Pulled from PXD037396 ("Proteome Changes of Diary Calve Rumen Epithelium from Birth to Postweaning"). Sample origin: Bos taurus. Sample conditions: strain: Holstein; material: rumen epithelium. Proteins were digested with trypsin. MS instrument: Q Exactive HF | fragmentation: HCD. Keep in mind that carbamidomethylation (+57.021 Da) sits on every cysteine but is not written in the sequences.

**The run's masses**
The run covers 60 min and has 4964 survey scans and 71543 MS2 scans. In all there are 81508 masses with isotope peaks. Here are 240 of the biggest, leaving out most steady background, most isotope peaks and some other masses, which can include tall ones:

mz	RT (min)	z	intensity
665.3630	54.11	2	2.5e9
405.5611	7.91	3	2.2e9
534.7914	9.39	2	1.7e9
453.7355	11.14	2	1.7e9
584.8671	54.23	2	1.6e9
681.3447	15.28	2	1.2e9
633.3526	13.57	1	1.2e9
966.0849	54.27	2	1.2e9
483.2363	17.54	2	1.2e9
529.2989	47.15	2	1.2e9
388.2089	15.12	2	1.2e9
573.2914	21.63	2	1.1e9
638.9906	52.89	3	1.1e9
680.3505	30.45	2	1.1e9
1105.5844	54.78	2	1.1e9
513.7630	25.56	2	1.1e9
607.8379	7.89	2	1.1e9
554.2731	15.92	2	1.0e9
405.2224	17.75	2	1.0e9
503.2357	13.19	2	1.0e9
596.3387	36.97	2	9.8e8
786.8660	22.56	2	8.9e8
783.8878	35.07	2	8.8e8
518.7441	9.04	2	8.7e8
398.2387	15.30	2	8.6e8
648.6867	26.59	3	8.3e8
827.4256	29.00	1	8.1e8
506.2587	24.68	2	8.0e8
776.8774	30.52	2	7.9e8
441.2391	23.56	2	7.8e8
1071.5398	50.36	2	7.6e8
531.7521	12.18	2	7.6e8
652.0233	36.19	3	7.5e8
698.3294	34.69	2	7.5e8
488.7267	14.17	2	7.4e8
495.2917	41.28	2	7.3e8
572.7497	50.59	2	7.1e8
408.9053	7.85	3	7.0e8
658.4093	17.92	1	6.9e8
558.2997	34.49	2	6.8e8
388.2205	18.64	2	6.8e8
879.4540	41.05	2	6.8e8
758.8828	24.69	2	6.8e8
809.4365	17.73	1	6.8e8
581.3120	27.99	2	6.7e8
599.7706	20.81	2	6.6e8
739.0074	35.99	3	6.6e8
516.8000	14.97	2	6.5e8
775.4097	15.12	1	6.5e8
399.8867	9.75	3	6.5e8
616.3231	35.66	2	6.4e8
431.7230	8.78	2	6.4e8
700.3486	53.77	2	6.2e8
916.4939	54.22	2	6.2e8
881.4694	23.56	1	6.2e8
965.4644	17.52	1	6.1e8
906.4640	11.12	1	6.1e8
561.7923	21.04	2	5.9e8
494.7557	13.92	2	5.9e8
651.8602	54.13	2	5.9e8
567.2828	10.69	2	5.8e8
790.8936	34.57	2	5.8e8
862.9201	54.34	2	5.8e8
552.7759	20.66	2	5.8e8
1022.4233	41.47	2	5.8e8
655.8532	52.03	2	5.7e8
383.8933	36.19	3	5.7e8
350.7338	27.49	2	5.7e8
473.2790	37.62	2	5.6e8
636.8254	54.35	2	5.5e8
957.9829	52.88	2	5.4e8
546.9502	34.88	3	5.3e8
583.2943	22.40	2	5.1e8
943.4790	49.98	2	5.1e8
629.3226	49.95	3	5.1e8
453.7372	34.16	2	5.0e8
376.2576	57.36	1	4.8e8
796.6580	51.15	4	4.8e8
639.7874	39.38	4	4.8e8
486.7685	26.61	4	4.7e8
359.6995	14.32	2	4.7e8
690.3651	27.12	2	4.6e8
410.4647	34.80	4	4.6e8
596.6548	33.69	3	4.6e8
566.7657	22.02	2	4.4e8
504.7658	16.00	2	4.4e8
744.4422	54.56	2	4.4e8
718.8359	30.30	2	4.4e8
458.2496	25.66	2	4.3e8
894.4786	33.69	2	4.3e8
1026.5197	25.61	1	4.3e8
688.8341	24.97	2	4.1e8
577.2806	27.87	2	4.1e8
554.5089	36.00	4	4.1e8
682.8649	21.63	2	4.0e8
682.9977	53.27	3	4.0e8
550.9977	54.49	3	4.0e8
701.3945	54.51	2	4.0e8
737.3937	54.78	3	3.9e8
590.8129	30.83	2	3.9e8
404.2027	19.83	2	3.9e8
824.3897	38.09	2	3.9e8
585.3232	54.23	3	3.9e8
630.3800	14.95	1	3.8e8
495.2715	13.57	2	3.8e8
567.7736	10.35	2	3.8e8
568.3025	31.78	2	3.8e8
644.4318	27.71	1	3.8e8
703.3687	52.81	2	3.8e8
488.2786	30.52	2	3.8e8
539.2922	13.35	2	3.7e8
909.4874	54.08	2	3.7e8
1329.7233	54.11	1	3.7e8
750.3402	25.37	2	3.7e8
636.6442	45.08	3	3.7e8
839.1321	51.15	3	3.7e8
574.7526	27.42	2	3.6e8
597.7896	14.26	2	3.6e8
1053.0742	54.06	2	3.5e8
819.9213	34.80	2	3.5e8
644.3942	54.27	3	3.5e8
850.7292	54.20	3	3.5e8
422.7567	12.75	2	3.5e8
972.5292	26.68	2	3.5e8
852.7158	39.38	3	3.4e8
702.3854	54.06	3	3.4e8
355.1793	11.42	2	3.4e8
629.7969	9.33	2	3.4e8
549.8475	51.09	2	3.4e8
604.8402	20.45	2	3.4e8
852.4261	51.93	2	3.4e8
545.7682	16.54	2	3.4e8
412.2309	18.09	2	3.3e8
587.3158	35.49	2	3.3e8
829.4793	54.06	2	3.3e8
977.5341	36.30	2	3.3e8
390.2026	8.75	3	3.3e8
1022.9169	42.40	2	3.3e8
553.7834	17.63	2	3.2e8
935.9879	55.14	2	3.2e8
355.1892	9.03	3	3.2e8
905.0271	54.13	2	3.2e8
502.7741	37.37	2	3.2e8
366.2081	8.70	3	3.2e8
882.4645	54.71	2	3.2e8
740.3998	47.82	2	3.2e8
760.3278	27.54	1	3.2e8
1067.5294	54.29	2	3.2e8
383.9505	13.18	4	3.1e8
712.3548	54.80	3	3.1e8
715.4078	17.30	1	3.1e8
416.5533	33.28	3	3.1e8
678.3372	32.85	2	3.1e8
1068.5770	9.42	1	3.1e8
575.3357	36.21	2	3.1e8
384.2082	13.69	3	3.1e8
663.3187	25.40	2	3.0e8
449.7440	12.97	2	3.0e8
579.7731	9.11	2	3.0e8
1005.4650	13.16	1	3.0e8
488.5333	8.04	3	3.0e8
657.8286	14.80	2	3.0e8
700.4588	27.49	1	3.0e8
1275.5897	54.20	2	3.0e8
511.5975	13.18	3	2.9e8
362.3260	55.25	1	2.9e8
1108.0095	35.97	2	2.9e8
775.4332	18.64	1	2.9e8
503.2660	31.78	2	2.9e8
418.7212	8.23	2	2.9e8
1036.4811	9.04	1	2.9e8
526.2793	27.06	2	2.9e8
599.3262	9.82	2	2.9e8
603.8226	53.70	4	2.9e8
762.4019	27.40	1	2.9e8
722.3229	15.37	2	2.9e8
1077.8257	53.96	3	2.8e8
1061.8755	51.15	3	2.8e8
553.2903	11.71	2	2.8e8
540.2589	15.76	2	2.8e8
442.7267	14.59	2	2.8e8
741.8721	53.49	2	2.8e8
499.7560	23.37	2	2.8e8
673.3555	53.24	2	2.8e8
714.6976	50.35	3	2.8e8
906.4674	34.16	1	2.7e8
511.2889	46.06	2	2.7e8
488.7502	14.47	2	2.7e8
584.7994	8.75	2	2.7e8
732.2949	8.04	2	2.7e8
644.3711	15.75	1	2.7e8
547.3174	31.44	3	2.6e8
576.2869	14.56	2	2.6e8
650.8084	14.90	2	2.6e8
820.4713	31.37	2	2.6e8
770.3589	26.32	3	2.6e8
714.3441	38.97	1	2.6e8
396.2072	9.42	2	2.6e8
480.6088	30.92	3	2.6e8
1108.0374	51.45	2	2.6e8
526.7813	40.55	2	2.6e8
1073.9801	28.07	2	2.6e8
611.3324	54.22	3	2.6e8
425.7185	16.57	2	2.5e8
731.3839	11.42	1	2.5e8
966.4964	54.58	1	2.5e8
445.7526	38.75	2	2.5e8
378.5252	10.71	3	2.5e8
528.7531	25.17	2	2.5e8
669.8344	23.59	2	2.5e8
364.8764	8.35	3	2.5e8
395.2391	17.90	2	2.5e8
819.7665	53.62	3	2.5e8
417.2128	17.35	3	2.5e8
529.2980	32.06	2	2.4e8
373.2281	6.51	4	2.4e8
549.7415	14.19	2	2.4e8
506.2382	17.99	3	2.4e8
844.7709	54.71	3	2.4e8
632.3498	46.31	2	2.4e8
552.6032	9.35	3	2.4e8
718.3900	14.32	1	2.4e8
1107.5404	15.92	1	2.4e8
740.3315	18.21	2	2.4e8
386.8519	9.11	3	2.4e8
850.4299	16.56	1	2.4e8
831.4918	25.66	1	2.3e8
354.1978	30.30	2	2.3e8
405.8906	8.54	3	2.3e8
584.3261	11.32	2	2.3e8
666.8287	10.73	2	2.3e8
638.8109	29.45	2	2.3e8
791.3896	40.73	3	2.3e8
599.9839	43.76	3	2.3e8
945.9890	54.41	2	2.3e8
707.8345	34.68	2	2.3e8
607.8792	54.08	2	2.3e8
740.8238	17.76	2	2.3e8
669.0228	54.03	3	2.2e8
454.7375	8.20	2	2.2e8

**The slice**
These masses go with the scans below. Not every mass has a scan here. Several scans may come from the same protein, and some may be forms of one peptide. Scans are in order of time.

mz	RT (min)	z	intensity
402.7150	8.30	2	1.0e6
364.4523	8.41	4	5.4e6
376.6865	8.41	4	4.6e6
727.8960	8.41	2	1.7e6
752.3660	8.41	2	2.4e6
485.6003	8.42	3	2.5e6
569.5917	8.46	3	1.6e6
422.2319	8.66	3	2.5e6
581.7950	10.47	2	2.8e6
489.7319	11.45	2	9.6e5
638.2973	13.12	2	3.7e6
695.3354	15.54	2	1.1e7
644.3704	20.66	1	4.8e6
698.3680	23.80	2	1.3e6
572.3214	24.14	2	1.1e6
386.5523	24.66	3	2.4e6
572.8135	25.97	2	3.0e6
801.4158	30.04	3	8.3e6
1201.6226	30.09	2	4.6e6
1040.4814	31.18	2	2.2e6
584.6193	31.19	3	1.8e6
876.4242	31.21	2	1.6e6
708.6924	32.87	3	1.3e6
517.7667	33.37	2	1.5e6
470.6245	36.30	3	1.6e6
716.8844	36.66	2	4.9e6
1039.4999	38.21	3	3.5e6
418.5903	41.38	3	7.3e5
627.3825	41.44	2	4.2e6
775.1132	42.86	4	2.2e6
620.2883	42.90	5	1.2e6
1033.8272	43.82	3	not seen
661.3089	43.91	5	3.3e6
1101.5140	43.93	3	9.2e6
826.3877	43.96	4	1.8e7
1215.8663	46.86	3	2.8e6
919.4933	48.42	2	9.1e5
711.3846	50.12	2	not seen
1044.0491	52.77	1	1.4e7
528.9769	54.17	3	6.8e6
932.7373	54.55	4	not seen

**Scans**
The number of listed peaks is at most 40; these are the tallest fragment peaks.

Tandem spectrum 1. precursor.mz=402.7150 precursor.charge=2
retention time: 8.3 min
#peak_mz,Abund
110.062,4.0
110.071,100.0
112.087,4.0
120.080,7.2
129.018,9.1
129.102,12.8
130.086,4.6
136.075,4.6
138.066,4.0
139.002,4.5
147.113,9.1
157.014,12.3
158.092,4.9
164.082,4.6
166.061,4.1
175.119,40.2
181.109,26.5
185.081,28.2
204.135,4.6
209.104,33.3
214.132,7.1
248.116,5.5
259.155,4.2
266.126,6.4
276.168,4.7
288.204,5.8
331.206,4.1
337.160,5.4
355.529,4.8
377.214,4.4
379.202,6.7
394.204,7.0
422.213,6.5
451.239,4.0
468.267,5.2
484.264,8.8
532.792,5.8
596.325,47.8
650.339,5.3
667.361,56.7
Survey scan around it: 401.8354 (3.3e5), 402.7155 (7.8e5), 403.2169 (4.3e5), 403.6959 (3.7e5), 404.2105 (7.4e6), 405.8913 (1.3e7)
Annotated peaks: 110.071 -> imm H | 667.361 -> y6 | 175.119 -> y1 | 209.104 -> int. HA | 181.109 -> int. HA-CO | 394.204 -> parent-NH3^2+ | 422.213 -> b4 | 266.126 -> b2 | 248.116 -> b2-H2O | 650.339 -> y6-NH3 | 158.092 -> y1-NH3 | 112.087 -> imm R-NH3
Likeliest peptide: HQGVHAR
Confidence: 90%

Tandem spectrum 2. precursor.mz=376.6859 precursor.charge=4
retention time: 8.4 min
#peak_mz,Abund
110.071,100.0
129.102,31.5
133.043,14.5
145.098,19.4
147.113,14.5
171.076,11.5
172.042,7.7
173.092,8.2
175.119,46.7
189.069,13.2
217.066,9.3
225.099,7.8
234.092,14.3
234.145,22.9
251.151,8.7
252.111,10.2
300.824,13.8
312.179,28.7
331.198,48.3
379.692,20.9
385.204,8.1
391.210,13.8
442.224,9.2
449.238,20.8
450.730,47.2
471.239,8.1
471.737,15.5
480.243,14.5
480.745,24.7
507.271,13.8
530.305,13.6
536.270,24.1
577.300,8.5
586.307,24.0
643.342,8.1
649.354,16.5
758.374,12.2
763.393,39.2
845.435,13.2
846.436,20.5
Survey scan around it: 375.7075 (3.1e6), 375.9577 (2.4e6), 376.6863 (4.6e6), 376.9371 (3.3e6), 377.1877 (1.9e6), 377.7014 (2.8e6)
Annotated peaks: 110.071 -> imm H | 450.730 -> y7^2+ | 175.119 -> y1 | 763.393 -> y6 | 312.179 -> y2 | 536.270 -> y4 | 586.307 -> y10^2+ | 449.238 -> y3 | 145.098 -> int. TA-CO | 649.354 -> y5 | 133.043 -> a1 | 234.092 -> a2 | 507.271 -> y8^2+ | 300.824 -> y7^3+ | 391.210 -> y10^3+ | 252.111 -> int. HN | 442.224 -> y7-NH3^2+ | 251.151 -> int. LH | 577.300 -> y10-H2O^2+ | 173.092 -> int. TA | 225.099 -> int. SH
Likeliest peptide: CTAGTLHNLSHHR
Confidence: 99%

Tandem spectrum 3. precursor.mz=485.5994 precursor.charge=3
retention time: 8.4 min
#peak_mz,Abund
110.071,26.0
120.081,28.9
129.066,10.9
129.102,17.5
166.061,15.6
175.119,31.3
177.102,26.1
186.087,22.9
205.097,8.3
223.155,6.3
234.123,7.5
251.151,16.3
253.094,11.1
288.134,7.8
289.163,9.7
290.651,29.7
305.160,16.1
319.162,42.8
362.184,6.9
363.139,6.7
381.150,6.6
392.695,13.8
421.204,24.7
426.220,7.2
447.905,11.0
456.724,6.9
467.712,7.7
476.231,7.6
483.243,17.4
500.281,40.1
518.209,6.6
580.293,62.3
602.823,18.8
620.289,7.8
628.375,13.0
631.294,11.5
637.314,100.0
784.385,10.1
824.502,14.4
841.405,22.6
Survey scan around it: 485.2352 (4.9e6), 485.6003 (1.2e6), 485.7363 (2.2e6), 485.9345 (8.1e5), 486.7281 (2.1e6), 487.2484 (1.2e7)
Annotated peaks: 500.281 -> y4 | 175.119 -> y1 | 110.071 -> imm H | 602.823 -> y10^2+ | 251.151 -> b2 | 824.502 -> y7 | 628.375 -> y5 | 631.294 -> b5 | 447.905 -> y11^3+ | 518.209 -> int. HHDQ | 381.150 -> int. HDQ | 223.155 -> a2
Likeliest peptide: IHHDQPVKPLDR
Confidence: 90%

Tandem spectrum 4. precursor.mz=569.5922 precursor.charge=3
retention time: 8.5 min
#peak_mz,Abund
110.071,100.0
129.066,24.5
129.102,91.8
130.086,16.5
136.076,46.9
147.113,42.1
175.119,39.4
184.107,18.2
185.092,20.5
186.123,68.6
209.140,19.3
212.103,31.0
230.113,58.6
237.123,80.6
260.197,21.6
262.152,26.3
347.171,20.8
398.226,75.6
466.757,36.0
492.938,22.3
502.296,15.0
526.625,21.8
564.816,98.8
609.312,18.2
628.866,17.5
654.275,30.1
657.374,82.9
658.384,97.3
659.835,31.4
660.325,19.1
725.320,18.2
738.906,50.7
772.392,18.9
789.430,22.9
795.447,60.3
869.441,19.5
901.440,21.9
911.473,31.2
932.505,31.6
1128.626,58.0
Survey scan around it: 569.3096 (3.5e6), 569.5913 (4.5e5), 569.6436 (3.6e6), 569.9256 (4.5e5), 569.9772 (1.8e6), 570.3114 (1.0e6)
Annotated peaks: 110.071 -> imm H | 136.076 -> imm Y | 175.119 -> y1 | 654.275 -> y6 | 262.152 -> y2 | 725.320 -> y7
Likeliest peptide: LHDEKEETAGGYDSR
Confidence: 90%
Likely interfering peptide: GATYGKPVHHGVNQLK [z=3] - 129.066 -> b2 | 147.113 -> y1 | 230.113 -> b3 | 260.197 -> y2 | 502.296 -> y4 | 658.384 -> y6 | 795.447 -> y7 | 911.473 -> b9 | 932.505 -> y8 | 1128.626 -> y10

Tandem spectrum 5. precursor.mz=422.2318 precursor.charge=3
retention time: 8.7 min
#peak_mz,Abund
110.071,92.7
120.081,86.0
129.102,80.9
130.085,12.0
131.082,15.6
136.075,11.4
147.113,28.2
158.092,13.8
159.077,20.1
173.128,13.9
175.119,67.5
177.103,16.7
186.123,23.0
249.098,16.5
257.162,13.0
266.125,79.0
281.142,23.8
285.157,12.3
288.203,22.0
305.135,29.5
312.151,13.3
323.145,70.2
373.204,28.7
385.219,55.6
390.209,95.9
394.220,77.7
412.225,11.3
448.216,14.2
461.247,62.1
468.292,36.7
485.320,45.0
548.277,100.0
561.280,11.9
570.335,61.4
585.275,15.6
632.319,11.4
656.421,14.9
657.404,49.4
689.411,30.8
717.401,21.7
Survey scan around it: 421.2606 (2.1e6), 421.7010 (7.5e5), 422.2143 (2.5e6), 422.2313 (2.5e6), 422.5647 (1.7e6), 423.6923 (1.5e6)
Annotated peaks: 175.119 -> y1 | 373.204 -> b7^2+ | 281.142 -> b5^2+ | 158.092 -> y1-NH3 | 561.280 -> b5 | 632.319 -> b6
Likeliest peptide: M[+15.9949]VASRAIGSLSR as its M+1 isotope
Confidence: 40%

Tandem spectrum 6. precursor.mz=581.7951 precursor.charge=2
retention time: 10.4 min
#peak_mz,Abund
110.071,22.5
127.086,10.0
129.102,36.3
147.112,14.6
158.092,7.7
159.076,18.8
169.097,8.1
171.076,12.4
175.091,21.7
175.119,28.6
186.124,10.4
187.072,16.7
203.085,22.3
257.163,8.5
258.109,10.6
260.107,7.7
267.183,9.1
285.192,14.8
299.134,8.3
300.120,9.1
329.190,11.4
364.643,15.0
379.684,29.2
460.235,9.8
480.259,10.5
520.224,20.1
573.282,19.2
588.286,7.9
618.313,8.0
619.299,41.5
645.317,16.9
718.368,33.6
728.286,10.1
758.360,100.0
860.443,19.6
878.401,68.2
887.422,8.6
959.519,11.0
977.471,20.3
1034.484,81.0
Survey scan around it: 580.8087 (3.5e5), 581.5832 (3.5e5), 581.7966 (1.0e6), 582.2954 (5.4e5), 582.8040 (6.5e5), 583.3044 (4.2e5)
Annotated peaks: 1034.484 -> y9 | 878.401 -> y7 | 619.299 -> y5 | 718.368 -> y6 | 175.119 -> y1 | 977.471 -> y8 | 520.224 -> y4 | 573.282 -> parent-NH3^2+ | 285.192 -> b3 | 186.124 -> b2 | 267.183 -> b3-H2O | 169.097 -> b2-NH3 | 260.107 -> int. VC | 158.092 -> y1-NH3
Likeliest peptide: KGVCVVNCAR
Confidence: 99%

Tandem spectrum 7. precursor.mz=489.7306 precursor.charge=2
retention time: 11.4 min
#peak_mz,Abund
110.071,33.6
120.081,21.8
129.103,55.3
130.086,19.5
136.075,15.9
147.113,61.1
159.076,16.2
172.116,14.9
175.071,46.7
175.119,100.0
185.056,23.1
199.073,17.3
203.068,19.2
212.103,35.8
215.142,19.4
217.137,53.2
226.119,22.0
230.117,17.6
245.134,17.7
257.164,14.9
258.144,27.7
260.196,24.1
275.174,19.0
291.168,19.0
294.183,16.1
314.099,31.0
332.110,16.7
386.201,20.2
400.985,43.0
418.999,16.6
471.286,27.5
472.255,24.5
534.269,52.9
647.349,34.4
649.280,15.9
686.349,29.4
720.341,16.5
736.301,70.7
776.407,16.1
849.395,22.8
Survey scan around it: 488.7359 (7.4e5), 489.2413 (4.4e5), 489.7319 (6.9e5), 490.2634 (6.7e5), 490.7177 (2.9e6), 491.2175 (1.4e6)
Annotated peaks: 147.113 -> y1 | 129.103 -> y1-H2O | 534.269 -> y4 | 175.071 -> a2 | 647.349 -> y5 | 314.099 -> b3-H2O | 258.144 -> y2-NH3 | 185.056 -> b2-H2O | 386.201 -> y3-NH3 | 130.086 -> y1-NH3 | 203.068 -> b2 | 275.174 -> y2 | 332.110 -> b3 | 776.407 -> y6 | 257.164 -> y2-H2O
Likeliest peptide: DSEIMQQK
Confidence: 99%

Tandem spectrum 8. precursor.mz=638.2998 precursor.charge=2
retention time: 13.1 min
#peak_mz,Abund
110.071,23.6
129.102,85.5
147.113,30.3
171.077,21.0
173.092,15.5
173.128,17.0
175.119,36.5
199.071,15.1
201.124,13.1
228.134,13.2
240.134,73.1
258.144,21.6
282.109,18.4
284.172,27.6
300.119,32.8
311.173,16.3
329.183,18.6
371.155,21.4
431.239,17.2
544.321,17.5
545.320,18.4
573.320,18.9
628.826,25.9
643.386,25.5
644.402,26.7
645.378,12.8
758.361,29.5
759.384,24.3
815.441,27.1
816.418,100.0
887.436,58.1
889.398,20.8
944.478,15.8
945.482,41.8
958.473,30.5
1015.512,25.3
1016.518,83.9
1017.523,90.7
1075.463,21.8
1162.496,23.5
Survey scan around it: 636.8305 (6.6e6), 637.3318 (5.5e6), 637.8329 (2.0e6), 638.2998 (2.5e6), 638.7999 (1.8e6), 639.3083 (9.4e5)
Annotated peaks: 129.102 -> y1-H2O | 887.436 -> y8 | 300.119 -> b3-H2O | 958.473 -> y9 | 147.113 -> y1 | 284.172 -> y2 | 759.384 -> y6 | 110.071 -> imm H | 371.155 -> b4-H2O | 431.239 -> y3 | 199.071 -> b2-H2O
Likeliest peptide: ESTAAGNDVFHK
Confidence: 90%
Likely interfering peptide: EKAEGDVAALNR [z=2] - 175.119 -> y1 | 258.144 -> b2 | 329.183 -> b3 | 544.321 -> y5 | 643.386 -> y6 | 815.441 -> y8 | 944.478 -> y9 | 1015.512 -> y10

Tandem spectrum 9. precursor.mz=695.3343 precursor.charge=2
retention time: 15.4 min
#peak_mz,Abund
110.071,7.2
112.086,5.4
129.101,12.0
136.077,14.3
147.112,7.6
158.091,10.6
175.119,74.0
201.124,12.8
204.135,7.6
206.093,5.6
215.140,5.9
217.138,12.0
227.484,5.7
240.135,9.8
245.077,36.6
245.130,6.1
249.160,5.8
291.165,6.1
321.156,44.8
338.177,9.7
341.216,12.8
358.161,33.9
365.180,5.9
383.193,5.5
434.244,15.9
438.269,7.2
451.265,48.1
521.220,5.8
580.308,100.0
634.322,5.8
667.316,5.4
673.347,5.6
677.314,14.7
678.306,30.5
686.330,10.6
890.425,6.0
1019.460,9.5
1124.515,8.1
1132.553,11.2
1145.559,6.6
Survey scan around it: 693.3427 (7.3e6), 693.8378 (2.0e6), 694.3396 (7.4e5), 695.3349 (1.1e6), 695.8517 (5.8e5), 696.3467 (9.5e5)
Annotated peaks: none
Likeliest peptide: unidentified

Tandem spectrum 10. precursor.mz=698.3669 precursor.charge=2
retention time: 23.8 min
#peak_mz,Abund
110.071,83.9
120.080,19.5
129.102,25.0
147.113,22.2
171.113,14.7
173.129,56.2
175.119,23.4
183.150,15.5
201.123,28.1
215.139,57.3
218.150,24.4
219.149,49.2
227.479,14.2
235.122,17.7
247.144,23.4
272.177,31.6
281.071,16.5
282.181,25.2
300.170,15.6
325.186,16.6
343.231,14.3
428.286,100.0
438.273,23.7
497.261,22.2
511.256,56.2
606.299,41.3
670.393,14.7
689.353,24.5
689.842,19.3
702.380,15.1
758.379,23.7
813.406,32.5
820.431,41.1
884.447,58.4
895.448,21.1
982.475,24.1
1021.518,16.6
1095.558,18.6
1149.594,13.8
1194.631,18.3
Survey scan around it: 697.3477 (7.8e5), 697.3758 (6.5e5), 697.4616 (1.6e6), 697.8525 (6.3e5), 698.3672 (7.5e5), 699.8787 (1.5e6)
Annotated peaks: 110.071 -> imm H | 511.256 -> y4-NH3 | 272.177 -> y2 | 689.353 -> parent-NH3^2+ | 982.475 -> y8 | 758.379 -> y6 | 175.119 -> y1 | 895.448 -> y7 | 1095.558 -> y9 | 300.170 -> b2
Likeliest peptide: WLLSHTEQQPR as its M+1 isotope
Confidence: 85%

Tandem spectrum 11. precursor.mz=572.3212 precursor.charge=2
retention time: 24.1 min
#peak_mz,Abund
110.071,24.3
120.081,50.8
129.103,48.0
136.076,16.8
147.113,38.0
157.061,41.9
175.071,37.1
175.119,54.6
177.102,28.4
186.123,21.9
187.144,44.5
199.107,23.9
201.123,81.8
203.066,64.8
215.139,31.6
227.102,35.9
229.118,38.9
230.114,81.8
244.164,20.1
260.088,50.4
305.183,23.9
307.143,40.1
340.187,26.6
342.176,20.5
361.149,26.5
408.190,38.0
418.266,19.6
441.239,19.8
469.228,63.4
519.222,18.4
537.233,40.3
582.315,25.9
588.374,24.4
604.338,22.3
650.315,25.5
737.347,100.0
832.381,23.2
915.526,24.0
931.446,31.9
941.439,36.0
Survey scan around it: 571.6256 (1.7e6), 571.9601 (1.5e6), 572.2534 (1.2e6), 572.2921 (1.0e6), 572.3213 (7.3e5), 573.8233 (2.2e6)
Annotated peaks: 201.123 -> a2 | 129.103 -> y1-H2O | 229.118 -> b2 | 147.113 -> y1 | 588.374 -> y6 | 915.526 -> y10 | 305.183 -> y3 | 186.123 -> y2-H2O | 418.266 -> y4
Likeliest peptide: VENGGVAVLTGK
Confidence: 90%
Likely interfering peptide: SDGFSIETCK [z=2] - 203.066 -> b2 | 260.088 -> b3 | 307.143 -> y2 | 408.190 -> y3 | 537.233 -> y4 | 650.315 -> y5 | 737.347 -> y6 | 941.439 -> y8

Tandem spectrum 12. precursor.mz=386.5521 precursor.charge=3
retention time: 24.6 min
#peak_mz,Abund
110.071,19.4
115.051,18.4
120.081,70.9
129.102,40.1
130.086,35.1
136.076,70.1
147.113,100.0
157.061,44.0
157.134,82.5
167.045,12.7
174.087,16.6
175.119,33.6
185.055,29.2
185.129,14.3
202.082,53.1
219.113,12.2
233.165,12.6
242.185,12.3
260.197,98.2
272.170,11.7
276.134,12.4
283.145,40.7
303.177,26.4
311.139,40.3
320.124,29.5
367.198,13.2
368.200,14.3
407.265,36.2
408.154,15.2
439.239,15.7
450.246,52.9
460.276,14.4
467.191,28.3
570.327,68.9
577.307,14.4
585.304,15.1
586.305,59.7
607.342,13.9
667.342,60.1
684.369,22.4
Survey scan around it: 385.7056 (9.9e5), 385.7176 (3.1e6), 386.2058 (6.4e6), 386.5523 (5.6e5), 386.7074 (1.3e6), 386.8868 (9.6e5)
Annotated peaks: 120.081 -> imm F | 450.246 -> y3 | 175.119 -> y1 | 303.177 -> y2 | 110.071 -> imm H | 577.307 -> b6-H2O
Likeliest peptide: ILHGSSLFQR
Confidence: 90%

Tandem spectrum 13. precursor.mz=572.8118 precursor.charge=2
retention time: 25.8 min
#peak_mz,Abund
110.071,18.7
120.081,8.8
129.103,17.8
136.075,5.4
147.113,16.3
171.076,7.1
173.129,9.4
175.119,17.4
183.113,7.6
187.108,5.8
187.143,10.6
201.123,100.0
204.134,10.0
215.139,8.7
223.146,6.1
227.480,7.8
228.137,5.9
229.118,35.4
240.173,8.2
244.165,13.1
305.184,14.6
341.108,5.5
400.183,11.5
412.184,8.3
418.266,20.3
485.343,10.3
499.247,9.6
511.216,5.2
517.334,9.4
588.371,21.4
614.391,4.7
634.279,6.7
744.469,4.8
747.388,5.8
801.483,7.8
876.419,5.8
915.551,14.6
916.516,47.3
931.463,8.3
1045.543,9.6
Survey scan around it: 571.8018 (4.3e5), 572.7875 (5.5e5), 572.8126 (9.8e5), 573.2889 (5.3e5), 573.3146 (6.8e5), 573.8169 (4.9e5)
Relative to scan 11, this peptide measures about 0.98 Da heavier. Shared peaks include that scan's b2, y1, y3, y4 and y6. Shifted by that mass: scan 11's y10 to 916.516.
Annotated peaks: 201.123 -> a2 | 916.516 -> y10 | 229.118 -> b2 | 588.371 -> y6 | 418.266 -> y4 | 129.103 -> y1-H2O | 147.113 -> y1 | 305.184 -> y3 | 187.143 -> int. LT-CO | 204.134 -> y2 | 1045.543 -> y11 | 517.334 -> y5 | 215.139 -> int. LT | 801.483 -> y9 | 187.108 -> y2-NH3 | 744.469 -> y8
Likeliest peptide: VEN[+0.9840]GGVAVLTGK
Confidence: 99%

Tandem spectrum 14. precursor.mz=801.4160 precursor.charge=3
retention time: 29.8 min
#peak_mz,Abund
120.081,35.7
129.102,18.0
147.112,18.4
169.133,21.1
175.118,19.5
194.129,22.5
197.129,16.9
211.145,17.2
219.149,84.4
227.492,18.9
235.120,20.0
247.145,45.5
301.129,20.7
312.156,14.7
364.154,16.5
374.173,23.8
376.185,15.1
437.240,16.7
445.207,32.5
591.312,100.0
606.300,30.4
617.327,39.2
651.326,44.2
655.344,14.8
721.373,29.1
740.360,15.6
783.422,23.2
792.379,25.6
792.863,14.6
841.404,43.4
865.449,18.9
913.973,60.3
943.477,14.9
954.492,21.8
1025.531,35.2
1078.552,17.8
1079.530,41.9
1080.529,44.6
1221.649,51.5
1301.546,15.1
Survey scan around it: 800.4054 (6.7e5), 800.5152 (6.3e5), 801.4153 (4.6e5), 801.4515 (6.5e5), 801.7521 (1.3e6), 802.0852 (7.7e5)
Annotated peaks: 219.149 -> a2 | 913.973 -> y16^2+ | 1221.649 -> y11 | 247.145 -> b2 | 841.404 -> y7 | 120.081 -> imm F | 1025.531 -> y9 | 445.207 -> b4-H2O | 606.300 -> int. PHENK | 954.492 -> y8 | 169.133 -> int. PV-CO | 235.120 -> int. PH | 865.449 -> y15^2+ | 147.112 -> y1 | 129.102 -> y1-H2O | 1078.552 -> y19^2+ | 211.145 -> int. LP | 197.129 -> int. PV | 364.154 -> int. FES | 740.360 -> y6 | 376.185 -> b3 | 655.344 -> b6-H2O
Likeliest peptide: VFESLPHENKPVALTSYQTNK
Confidence: 99%

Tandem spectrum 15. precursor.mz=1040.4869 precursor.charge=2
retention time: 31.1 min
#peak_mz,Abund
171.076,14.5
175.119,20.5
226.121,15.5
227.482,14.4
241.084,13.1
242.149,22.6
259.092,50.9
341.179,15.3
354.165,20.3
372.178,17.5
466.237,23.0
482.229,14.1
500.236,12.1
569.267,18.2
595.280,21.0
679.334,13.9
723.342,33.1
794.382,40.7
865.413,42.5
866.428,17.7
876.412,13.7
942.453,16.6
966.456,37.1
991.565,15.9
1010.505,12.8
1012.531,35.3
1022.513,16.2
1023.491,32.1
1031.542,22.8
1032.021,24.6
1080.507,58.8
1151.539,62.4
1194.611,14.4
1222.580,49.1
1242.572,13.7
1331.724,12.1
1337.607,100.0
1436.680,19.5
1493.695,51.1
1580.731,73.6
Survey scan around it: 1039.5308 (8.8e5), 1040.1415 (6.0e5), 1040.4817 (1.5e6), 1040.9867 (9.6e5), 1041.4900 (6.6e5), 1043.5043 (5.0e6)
Annotated peaks: 1337.607 -> y12 | 1580.731 -> y15 | 1151.539 -> y10 | 1080.507 -> y9 | 1493.695 -> y14 | 259.092 -> b2 | 1222.580 -> y11 | 865.413 -> y7 | 794.382 -> y6 | 966.456 -> y8 | 723.342 -> y5 | 466.237 -> y3 | 242.149 -> int. LQ | 595.280 -> y4 | 175.119 -> y1 | 354.165 -> b3-H2O | 1436.680 -> y13 | 372.178 -> b3 | 482.229 -> b4-H2O | 241.084 -> b2-H2O | 500.236 -> b4
Likeliest peptide: EELQSGVDAANTAAQEYQR
Confidence: 99%

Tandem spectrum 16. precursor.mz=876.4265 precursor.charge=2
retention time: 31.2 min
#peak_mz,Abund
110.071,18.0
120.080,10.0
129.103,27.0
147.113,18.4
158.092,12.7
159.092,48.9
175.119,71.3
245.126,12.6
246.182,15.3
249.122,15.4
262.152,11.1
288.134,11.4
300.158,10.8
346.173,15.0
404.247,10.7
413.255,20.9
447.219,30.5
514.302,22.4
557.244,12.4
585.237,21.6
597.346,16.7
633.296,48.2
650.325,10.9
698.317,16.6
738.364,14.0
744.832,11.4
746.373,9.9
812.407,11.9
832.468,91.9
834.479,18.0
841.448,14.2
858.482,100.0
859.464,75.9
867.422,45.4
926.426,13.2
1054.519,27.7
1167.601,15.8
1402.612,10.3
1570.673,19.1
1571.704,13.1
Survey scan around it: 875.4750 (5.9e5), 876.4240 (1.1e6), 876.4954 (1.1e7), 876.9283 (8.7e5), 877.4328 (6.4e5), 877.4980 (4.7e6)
Annotated peaks: 867.422 -> parent-H2O^2+ | 1054.519 -> y9 | 129.103 -> y1-H2O | 585.237 -> b6 | 147.113 -> y1 | 110.071 -> imm H | 698.317 -> b7 | 1167.601 -> y10 | 249.122 -> a2 | 246.182 -> y2 | 738.364 -> y14^2+ | 926.426 -> y8 | 557.244 -> a6 | 744.832 -> b14-H2O^2+ | 404.247 -> y4 | 120.080 -> imm F
Likeliest peptide: EFGGGHIKDEMFGTVK
Confidence: 90%

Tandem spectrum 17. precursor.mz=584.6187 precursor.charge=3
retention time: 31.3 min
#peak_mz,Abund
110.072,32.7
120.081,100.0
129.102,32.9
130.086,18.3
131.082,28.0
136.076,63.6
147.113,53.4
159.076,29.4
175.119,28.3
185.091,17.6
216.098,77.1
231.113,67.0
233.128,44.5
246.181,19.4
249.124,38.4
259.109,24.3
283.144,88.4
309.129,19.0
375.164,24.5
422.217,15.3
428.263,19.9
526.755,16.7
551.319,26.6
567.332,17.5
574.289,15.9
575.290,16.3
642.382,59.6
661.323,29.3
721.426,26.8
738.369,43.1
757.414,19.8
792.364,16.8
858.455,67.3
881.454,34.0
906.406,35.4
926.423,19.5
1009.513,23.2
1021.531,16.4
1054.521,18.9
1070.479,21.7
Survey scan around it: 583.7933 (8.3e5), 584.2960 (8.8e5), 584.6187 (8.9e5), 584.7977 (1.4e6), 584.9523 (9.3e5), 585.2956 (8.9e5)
The same neutral mass as scan 16, at another charge and at about the same time. The peaks in common include that scan's y1, y2, y8, y9 and y14^2+.
Annotated peaks: 120.081 -> imm F | 147.113 -> y1 | 738.369 -> y14^2+ | 249.124 -> a2 | 129.102 -> y1-H2O | 110.072 -> imm H | 551.319 -> y5 | 259.109 -> b2-H2O | 1070.479 -> b10 | 926.423 -> y8 | 246.181 -> y2 | 309.129 -> int. GGGH | 1054.521 -> y9 | 130.086 -> y1-NH3
Likeliest peptide: EFGGGHIKDEMFGTVK
Confidence: 90%
Likely interfering peptide: SAGACTAAAFLK [z=2] - 159.076 -> b2 | 216.098 -> b3 | 721.426 -> y7 | 881.454 -> y8 | 1009.513 -> y10

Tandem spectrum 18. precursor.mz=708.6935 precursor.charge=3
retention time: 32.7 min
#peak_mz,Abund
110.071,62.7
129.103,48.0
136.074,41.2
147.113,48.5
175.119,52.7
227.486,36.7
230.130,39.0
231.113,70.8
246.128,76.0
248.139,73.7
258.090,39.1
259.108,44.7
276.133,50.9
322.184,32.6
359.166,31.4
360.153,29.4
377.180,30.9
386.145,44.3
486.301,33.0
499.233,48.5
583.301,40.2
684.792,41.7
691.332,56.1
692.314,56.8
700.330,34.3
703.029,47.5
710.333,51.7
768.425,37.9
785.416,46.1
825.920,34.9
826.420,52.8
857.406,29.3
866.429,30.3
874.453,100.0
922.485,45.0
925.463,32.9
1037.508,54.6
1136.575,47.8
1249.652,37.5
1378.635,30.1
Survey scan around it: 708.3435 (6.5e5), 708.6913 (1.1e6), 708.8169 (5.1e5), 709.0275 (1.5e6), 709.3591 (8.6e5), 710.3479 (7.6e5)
Annotated peaks: 874.453 -> y15^2+ | 248.139 -> a2 | 110.071 -> imm H | 1037.508 -> y9 | 826.420 -> y14^2+ M+1 | 276.133 -> b2 | 147.113 -> y1 | 499.233 -> int. PCQL | 129.103 -> y1-H2O | 1136.575 -> y10 | 785.416 -> y7 | 922.485 -> y8 | 259.108 -> b2-NH3 | 386.145 -> int. PCQ | 583.301 -> y15^3+ | 258.090 -> int. PC | 1249.652 -> y11 | 825.920 -> y14^2+ | 486.301 -> y4 | 359.166 -> b3-H2O | 377.180 -> b3 | 360.153 -> b3-NH3
Likeliest peptide: QFTPCQLLVDHANNPNKK
Confidence: 99%

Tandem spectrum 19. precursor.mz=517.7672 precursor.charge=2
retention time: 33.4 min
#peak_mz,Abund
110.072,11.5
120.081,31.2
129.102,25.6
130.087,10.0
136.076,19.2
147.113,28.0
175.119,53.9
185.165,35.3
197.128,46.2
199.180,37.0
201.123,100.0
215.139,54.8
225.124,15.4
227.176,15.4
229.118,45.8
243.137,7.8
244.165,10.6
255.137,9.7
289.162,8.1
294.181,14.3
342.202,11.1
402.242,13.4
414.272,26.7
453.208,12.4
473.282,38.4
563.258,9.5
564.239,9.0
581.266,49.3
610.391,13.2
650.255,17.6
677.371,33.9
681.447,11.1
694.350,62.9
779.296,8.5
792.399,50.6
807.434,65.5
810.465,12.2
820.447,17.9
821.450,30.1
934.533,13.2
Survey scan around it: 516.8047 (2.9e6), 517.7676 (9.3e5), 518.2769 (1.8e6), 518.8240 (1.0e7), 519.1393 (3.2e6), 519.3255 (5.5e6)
Annotated peaks: 215.139 -> a2 | 175.119 -> y1 | 792.399 -> y7 | 473.282 -> y4 | 677.371 -> y6 | 120.081 -> imm F | 225.124 -> b2-H2O | 402.242 -> y3 | 289.162 -> y2 | 243.137 -> b2
Likeliest peptide: EIDGFALNR
Confidence: 99%

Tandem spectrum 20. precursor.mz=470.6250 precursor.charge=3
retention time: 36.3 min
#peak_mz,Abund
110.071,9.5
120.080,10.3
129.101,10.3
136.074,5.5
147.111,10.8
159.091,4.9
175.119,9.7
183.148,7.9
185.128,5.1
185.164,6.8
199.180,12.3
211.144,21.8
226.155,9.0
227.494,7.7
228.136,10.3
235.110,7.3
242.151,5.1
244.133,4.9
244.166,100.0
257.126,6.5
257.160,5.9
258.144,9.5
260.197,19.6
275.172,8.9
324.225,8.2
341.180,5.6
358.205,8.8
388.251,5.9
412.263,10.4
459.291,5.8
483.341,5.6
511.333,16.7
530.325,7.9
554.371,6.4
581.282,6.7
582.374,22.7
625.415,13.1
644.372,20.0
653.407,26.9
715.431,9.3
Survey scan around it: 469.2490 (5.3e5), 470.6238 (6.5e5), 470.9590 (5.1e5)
Annotated peaks: 653.407 -> b7 | 582.374 -> b6 | 644.372 -> y6 | 511.333 -> b5 | 625.415 -> a7 | 147.111 -> y1 | 412.263 -> b4 | 129.101 -> y1-H2O | 258.144 -> y2-NH3 | 275.172 -> y2 | 530.325 -> y5 | 257.126 -> int. NAA | 257.160 -> y5-NH3^2+ | 388.251 -> y3 | 459.291 -> y4 | 483.341 -> a5 | 242.151 -> int. AAV
Likeliest peptide: RLAAVAAINAAIQK
Confidence: 99%

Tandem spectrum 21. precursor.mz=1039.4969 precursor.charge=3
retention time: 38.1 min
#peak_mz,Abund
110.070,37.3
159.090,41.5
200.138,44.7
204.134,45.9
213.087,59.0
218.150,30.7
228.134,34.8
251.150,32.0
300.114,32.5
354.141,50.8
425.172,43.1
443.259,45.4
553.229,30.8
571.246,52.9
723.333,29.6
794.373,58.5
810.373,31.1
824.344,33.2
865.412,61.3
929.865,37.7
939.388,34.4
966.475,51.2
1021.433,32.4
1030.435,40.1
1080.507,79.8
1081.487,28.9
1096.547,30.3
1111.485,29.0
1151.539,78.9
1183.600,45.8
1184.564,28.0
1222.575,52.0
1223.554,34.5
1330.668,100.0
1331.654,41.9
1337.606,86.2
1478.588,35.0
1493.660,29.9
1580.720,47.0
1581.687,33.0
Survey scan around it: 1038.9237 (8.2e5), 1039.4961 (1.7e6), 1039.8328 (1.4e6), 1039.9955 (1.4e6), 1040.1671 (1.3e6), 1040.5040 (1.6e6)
Compared with scan 15, this peptide measures about 1036.51 Da heavier. Recurring here: scan 15's y6, y7, y8, y9, y10, y11, y12 and y15.
Annotated peaks: 1337.606 -> y12 | 1080.507 -> y9 | 1151.539 -> y10 | 865.412 -> y7 | 794.373 -> y6 | 571.246 -> b6 | 1222.575 -> y11 | 966.475 -> y8 | 354.141 -> b4-NH3 | 1580.720 -> y15 | 425.172 -> b5-NH3 | 553.229 -> b6-H2O | 723.333 -> y5
Likeliest peptide: QGGQAEPLQKEELQSGVDAANTAAQEYQR
Confidence: 90%

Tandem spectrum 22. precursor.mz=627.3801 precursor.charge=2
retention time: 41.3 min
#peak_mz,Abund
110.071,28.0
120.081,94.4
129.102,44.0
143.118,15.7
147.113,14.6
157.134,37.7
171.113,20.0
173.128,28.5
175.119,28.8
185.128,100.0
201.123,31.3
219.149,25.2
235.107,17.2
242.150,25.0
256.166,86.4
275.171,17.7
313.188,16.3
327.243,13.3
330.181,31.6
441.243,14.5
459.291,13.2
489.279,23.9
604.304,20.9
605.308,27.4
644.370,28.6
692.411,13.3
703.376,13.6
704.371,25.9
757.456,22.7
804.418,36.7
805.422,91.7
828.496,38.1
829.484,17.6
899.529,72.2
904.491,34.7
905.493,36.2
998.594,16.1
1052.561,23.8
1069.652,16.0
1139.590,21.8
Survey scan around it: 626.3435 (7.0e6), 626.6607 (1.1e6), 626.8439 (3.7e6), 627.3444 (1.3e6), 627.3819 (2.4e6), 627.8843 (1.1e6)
Relative to scan 20, the neutral mass is about 156.11 Da lighter. The peaks in common include scan 20's y1, y2, y4 and y6.
Annotated peaks: 185.128 -> b2 | 256.166 -> b3 | 899.529 -> y9 | 129.102 -> y1-H2O | 828.496 -> y8 | 157.134 -> a2 | 644.370 -> y6 | 242.150 -> int. AAV | 757.456 -> y7 | 275.171 -> y2 | 313.188 -> int. AIQ | 998.594 -> y10 | 147.113 -> y1 | 459.291 -> y4
Likeliest peptide: LAAVAAINAAIQK
Confidence: 99%

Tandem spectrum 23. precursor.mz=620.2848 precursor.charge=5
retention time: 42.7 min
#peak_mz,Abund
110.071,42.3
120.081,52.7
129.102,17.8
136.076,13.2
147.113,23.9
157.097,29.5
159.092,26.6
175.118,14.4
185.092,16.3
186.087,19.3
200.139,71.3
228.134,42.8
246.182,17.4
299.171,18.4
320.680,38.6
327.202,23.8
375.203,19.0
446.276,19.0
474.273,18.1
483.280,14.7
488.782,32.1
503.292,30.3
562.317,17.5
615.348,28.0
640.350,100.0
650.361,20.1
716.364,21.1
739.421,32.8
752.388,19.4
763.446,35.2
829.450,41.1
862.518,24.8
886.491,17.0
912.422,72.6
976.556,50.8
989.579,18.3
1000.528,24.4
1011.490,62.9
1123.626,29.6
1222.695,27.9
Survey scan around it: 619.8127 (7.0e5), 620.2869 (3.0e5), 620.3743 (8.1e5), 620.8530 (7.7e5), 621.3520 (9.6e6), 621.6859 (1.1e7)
Annotated peaks: 912.422 -> y8-NH3 | 120.081 -> imm F | 110.071 -> imm H | 157.097 -> a2 | 159.092 -> imm W | 147.113 -> y1 | 129.102 -> y1-H2O | 185.092 -> b2 | 136.076 -> imm Y
Likeliest peptide: SPWGCVGHGALYHSQSPEAFFAHCPGIK
Confidence: 60%

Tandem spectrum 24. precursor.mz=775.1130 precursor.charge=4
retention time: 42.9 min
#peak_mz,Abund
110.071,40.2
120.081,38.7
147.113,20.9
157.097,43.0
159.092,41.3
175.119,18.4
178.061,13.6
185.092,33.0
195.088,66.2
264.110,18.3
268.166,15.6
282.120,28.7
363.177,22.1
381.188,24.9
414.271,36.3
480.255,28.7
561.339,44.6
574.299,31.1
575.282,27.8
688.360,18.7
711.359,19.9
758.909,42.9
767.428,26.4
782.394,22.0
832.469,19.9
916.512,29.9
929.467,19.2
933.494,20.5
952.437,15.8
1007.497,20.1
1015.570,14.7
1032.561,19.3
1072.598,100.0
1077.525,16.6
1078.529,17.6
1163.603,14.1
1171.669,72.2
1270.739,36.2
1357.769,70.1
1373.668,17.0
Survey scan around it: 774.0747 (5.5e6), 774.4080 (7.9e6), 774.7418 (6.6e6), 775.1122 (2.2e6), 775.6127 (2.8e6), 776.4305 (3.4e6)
Annotated peaks: 157.097 -> a2 | 159.092 -> imm W | 110.071 -> imm H | 120.081 -> imm F | 414.271 -> y4 | 185.092 -> b2 | 574.299 -> y5 | 782.394 -> y7 | 147.113 -> y1 | 711.359 -> y6 | 929.467 -> y8 | 1373.668 -> y12 | 268.166 -> int. PGI
Likeliest peptide: SPWGCVGHGALYHSQSPEAFFAHCPGIK
Confidence: 90%

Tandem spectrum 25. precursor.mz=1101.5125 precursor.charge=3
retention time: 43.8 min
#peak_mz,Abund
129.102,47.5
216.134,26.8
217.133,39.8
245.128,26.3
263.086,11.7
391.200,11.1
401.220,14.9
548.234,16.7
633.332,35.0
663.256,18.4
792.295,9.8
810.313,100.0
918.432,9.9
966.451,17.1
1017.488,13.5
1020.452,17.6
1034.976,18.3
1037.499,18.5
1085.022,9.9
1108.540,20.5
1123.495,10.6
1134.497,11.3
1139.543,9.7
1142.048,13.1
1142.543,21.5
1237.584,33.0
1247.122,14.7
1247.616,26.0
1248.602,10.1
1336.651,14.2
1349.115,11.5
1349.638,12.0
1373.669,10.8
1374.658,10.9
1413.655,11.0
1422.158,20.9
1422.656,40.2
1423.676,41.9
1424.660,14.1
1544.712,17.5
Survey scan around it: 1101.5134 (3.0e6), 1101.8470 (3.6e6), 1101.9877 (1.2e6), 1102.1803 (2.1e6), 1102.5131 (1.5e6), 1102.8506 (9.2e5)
Annotated peaks: 810.313 -> y7 | 1422.656 -> y25^2+ M+1 | 216.134 -> b2 | 1247.616 -> b22^2+ M+1 | 1142.543 -> b20^2+ M+1 | 1422.158 -> y25^2+ | 1020.452 -> y9 | 548.234 -> int. PTGYE | 1247.122 -> b22^2+ | 1142.048 -> b20^2+ | 263.086 -> y2 | 1134.497 -> y10 | 1374.658 -> b25^2+ | 918.432 -> b16^2+ | 1085.022 -> b19^2+ | 792.295 -> y7-H2O
Likeliest peptide: SKPFPWGDGNHTLFHNPHVNPLPTGYEDE
Confidence: 90%
Likely interfering peptide: EMEENFSVEAANYQDTIGR [z=2] - 1037.499 -> y9 | 1108.540 -> y10 | 1237.584 -> y11 | 1336.651 -> y12 | 1423.676 -> y13

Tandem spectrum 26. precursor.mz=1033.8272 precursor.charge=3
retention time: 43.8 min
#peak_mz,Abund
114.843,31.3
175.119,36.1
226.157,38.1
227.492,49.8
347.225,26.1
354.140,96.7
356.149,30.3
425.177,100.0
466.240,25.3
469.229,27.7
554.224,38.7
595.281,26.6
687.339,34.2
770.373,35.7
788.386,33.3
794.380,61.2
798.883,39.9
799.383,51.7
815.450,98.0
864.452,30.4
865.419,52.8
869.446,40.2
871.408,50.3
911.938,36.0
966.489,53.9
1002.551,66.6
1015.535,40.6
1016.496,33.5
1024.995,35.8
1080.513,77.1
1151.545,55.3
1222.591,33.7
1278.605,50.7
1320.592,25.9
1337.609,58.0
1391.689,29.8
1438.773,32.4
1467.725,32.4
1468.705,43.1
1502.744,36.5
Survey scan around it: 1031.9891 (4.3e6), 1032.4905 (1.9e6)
Compared with scan 21, the neutral mass is about 17.01 Da lighter. The peaks in common include that scan's y6, y7, y9, y10, y11 and y12. Moved by the same mass: that scan's b6 to 554.224.
Annotated peaks: 425.177 -> b5 | 354.140 -> b4 | 1080.513 -> y9 | 794.380 -> y6 | 1337.609 -> y12 | 1151.545 -> y10 | 865.419 -> y7 | 1278.605 -> b12 | 554.224 -> b6 | 175.119 -> y1 | 687.339 -> b13-H2O^2+ | 1222.591 -> y11 | 1391.689 -> b13 | 595.281 -> y4 | 1320.592 -> y12-NH3 | 466.240 -> y3
Likeliest peptide: [-17.0265]-QGGQAEPLQKEELQSGVDAANTAAQEYQR
Confidence: 99%

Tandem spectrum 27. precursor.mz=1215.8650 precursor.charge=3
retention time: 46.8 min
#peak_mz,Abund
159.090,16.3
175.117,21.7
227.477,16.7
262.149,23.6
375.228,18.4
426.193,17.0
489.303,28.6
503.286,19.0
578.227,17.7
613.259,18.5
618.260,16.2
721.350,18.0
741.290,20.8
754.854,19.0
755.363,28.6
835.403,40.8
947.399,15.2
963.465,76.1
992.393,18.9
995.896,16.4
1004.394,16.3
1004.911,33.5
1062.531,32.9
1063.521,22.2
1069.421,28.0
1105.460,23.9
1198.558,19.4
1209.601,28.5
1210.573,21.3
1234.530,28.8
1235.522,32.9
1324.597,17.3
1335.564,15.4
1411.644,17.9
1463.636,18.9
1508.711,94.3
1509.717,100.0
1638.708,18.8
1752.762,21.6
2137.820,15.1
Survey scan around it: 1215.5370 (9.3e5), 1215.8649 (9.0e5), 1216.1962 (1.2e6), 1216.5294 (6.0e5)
Annotated peaks: 1509.717 -> y13 M+1 | 1508.711 -> y13 | 963.465 -> y8 | 835.403 -> y7 | 1004.911 -> b17^2+ | 1062.531 -> y9 | 1234.530 -> b10 | 755.363 -> y13^2+ M+1 | 1209.601 -> y10 | 1069.421 -> b18^2+ | 1105.460 -> b9 | 262.149 -> y2 | 175.117 -> y1 | 1752.762 -> y15 | 741.290 -> b6 | 503.286 -> y4 | 754.854 -> y13^2+ | 992.393 -> b8 | 375.228 -> y3 | 721.350 -> y6 | 1411.644 -> y12 | 578.227 -> b5 | 1324.597 -> y11 | 995.896 -> b17-H2O^2+ | 159.090 -> imm W | 1335.564 -> b11 | 947.399 -> b16^2+ | 2137.820 -> b18
Likeliest peptide: GGYHYYHNLETQ[+0.9840]EGGWDEPSDFVQNSMQLSR
Confidence: 45%
Close rivals: GGYHYYHNLETQEGGWDEPSDFVQNSMQLSR as its M+1 isotope, 40%
The 1 Da shift has two readings: isotope or deamidation.

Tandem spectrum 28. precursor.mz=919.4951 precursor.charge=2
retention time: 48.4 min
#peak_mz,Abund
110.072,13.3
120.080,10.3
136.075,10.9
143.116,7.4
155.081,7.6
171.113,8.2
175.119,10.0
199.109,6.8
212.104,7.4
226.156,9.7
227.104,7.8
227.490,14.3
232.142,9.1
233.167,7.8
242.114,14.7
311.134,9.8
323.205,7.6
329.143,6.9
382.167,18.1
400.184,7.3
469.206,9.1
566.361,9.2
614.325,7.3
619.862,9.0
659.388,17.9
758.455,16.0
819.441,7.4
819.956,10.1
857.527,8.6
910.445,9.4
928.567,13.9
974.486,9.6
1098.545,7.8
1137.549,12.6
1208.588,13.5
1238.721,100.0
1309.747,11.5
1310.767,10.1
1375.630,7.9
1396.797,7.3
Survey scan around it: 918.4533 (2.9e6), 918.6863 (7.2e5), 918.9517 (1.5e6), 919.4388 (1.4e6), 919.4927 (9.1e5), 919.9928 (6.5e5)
Annotated peaks: 1238.721 -> y14 | 659.388 -> y7 | 758.455 -> y8 | 242.114 -> int. SPG | 928.567 -> y10 | 1309.747 -> y15 | 175.119 -> y1 | 232.142 -> y2 | 619.862 -> y14^2+ | 857.527 -> y9 | 171.113 -> int. VA | 155.081 -> int. PG | 212.104 -> int. PGG | 819.441 -> y19^2+ | 1396.797 -> y16 | 400.184 -> int. PGSSA
Likeliest peptide: [+42.0106]-ASPGSSAPGGVAVVGSGLIGR
Confidence: 99%

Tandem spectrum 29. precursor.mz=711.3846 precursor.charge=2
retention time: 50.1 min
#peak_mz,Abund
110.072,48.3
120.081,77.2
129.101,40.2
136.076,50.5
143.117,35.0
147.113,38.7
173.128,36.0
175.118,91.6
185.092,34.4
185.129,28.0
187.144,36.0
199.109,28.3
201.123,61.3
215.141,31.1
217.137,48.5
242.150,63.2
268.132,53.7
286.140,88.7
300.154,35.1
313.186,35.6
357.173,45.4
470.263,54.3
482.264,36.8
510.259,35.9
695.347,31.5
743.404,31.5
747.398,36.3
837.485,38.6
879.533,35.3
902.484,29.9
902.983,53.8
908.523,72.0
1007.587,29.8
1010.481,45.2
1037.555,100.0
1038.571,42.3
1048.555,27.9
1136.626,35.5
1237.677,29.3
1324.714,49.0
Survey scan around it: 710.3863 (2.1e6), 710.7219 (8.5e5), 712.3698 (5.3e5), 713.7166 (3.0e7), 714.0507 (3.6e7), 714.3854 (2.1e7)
Annotated peaks: 1037.555 -> y9 | 175.118 -> y1 | 286.140 -> b3 | 908.523 -> y8 | 268.132 -> b3-H2O | 136.076 -> imm Y | 1324.714 -> y12 | 837.485 -> y7 | 1136.626 -> y10 | 300.154 -> int. VEA | 185.092 -> b2 | 1237.677 -> y11
Likeliest peptide: PSTVEASVSYLLR
Confidence: 99%

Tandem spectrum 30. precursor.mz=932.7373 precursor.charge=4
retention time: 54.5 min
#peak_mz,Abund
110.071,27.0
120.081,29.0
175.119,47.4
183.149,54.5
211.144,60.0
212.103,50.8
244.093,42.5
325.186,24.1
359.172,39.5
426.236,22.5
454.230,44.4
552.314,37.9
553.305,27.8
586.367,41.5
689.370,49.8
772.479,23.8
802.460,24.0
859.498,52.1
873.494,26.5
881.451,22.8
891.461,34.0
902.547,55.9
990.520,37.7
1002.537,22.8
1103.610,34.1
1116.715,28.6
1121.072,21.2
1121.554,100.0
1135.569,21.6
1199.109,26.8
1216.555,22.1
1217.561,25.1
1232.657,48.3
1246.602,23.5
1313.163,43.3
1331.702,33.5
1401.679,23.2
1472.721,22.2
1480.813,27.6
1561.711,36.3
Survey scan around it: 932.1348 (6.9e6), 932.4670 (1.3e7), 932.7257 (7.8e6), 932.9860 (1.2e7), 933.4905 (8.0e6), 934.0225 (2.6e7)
Annotated peaks: 859.498 -> y8 | 1232.657 -> y11 | 175.119 -> y1 | 1313.163 -> b24^2+ | 586.367 -> y5 | 552.314 -> y10^2+ | 110.071 -> imm H | 1199.109 -> b22^2+
Likeliest peptide: ELATLQQQSPEHSLTHPELSVAVEMLSSVALINR
Confidence: 60%

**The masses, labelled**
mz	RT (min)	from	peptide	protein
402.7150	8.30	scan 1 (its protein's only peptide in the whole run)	HQGVHAR	ZNF319 (rests on one peptide)
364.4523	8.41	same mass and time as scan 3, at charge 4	IHHDQPVKPLDR	UGT2A1
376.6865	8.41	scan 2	CTAGTLHNLSHHR	CTNNB1
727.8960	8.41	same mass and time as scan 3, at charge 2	IHHDQPVKPLDR	UGT2A1
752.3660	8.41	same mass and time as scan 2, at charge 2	CTAGTLHNLSHHR	CTNNB1
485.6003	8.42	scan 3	IHHDQPVKPLDR	UGT2A1
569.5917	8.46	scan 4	LHDEKEETAGGYDSR	DIAPH1
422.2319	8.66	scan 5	M[+15.9949]VASRAIGSLSR as its M+1 isotope (only a guess)	HADHA, if the peptide is right
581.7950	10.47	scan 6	KGVCVVNCAR	PHGDH
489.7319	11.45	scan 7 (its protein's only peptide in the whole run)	DSEIMQQK	SERF1 (rests on one peptide)
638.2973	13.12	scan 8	ESTAAGNDVFHK	-
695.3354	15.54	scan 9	no label	-
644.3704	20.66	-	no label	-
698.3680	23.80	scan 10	WLLSHTEQQPR as its M+1 isotope	-
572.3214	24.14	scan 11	VENGGVAVLTGK	AIFM1
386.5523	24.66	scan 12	ILHGSSLFQR	PNPT1
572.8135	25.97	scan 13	VEN[+0.9840]GGVAVLTGK	AIFM1
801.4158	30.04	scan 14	VFESLPHENKPVALTSYQTNK	CSTB (or a close relative)
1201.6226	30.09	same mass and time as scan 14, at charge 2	VFESLPHENKPVALTSYQTNK	CSTB (or a close relative)
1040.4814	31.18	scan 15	EELQSGVDAANTAAQEYQR	IQGAP1
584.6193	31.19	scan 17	EFGGGHIKDEMFGTVK	TWF1
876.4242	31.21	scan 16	EFGGGHIKDEMFGTVK	TWF1
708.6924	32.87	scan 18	QFTPCQLLVDHANNPNKK	HADHA
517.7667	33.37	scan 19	EIDGFALNR	CRYL1
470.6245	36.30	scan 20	RLAAVAAINAAIQK	IQGAP1
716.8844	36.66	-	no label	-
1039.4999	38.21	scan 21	QGGQAEPLQKEELQSGVDAANTAAQEYQR	IQGAP1
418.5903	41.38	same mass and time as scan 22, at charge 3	LAAVAAINAAIQK	IQGAP1
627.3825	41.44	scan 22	LAAVAAINAAIQK	IQGAP1
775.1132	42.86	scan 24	SPWGCVGHGALYHSQSPEAFFAHCPGIK	BCKDHB
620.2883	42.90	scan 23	SPWGCVGHGALYHSQSPEAFFAHCPGIK (uncertain)	BCKDHB, if the peptide is right
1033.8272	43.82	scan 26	[-17.0265]-QGGQAEPLQKEELQSGVDAANTAAQEYQR	IQGAP1
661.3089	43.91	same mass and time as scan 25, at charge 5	SKPFPWGDGNHTLFHNPHVNPLPTGYEDE	COX6A1
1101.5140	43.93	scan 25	SKPFPWGDGNHTLFHNPHVNPLPTGYEDE	COX6A1
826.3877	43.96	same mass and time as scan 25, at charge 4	SKPFPWGDGNHTLFHNPHVNPLPTGYEDE	COX6A1
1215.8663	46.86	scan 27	GGYHYYHNLETQ[+0.9840]EGGWDEPSDFVQNSMQLSR (uncertain)	IQGAP1
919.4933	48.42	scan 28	[+42.0106]-ASPGSSAPGGVAVVGSGLIGR	CRYL1
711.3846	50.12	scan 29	PSTVEASVSYLLR	SLC9A3
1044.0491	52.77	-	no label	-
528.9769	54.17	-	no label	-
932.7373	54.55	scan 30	ELATLQQQSPEHSLTHPELSVAVEMLSSVALINR (uncertain)	IQGAP1, if the peptide is right

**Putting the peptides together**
- Scans 15, 20, 21, 22, 26 and 27: 5 peptides of Ras GTPase-activating-like protein IQGAP1 (IQGAP1, A0A3Q1MIB0). These scans cover residues 359-401 and 692-722 of its 1657 residues. Scan 30 may belong here too.
- Scans 19 and 28: 2 peptides of Lambda-crystallin homolog (CRYL1, Q8SPX7). These scans cover residues 2-22 and 192-200 of its 321 residues.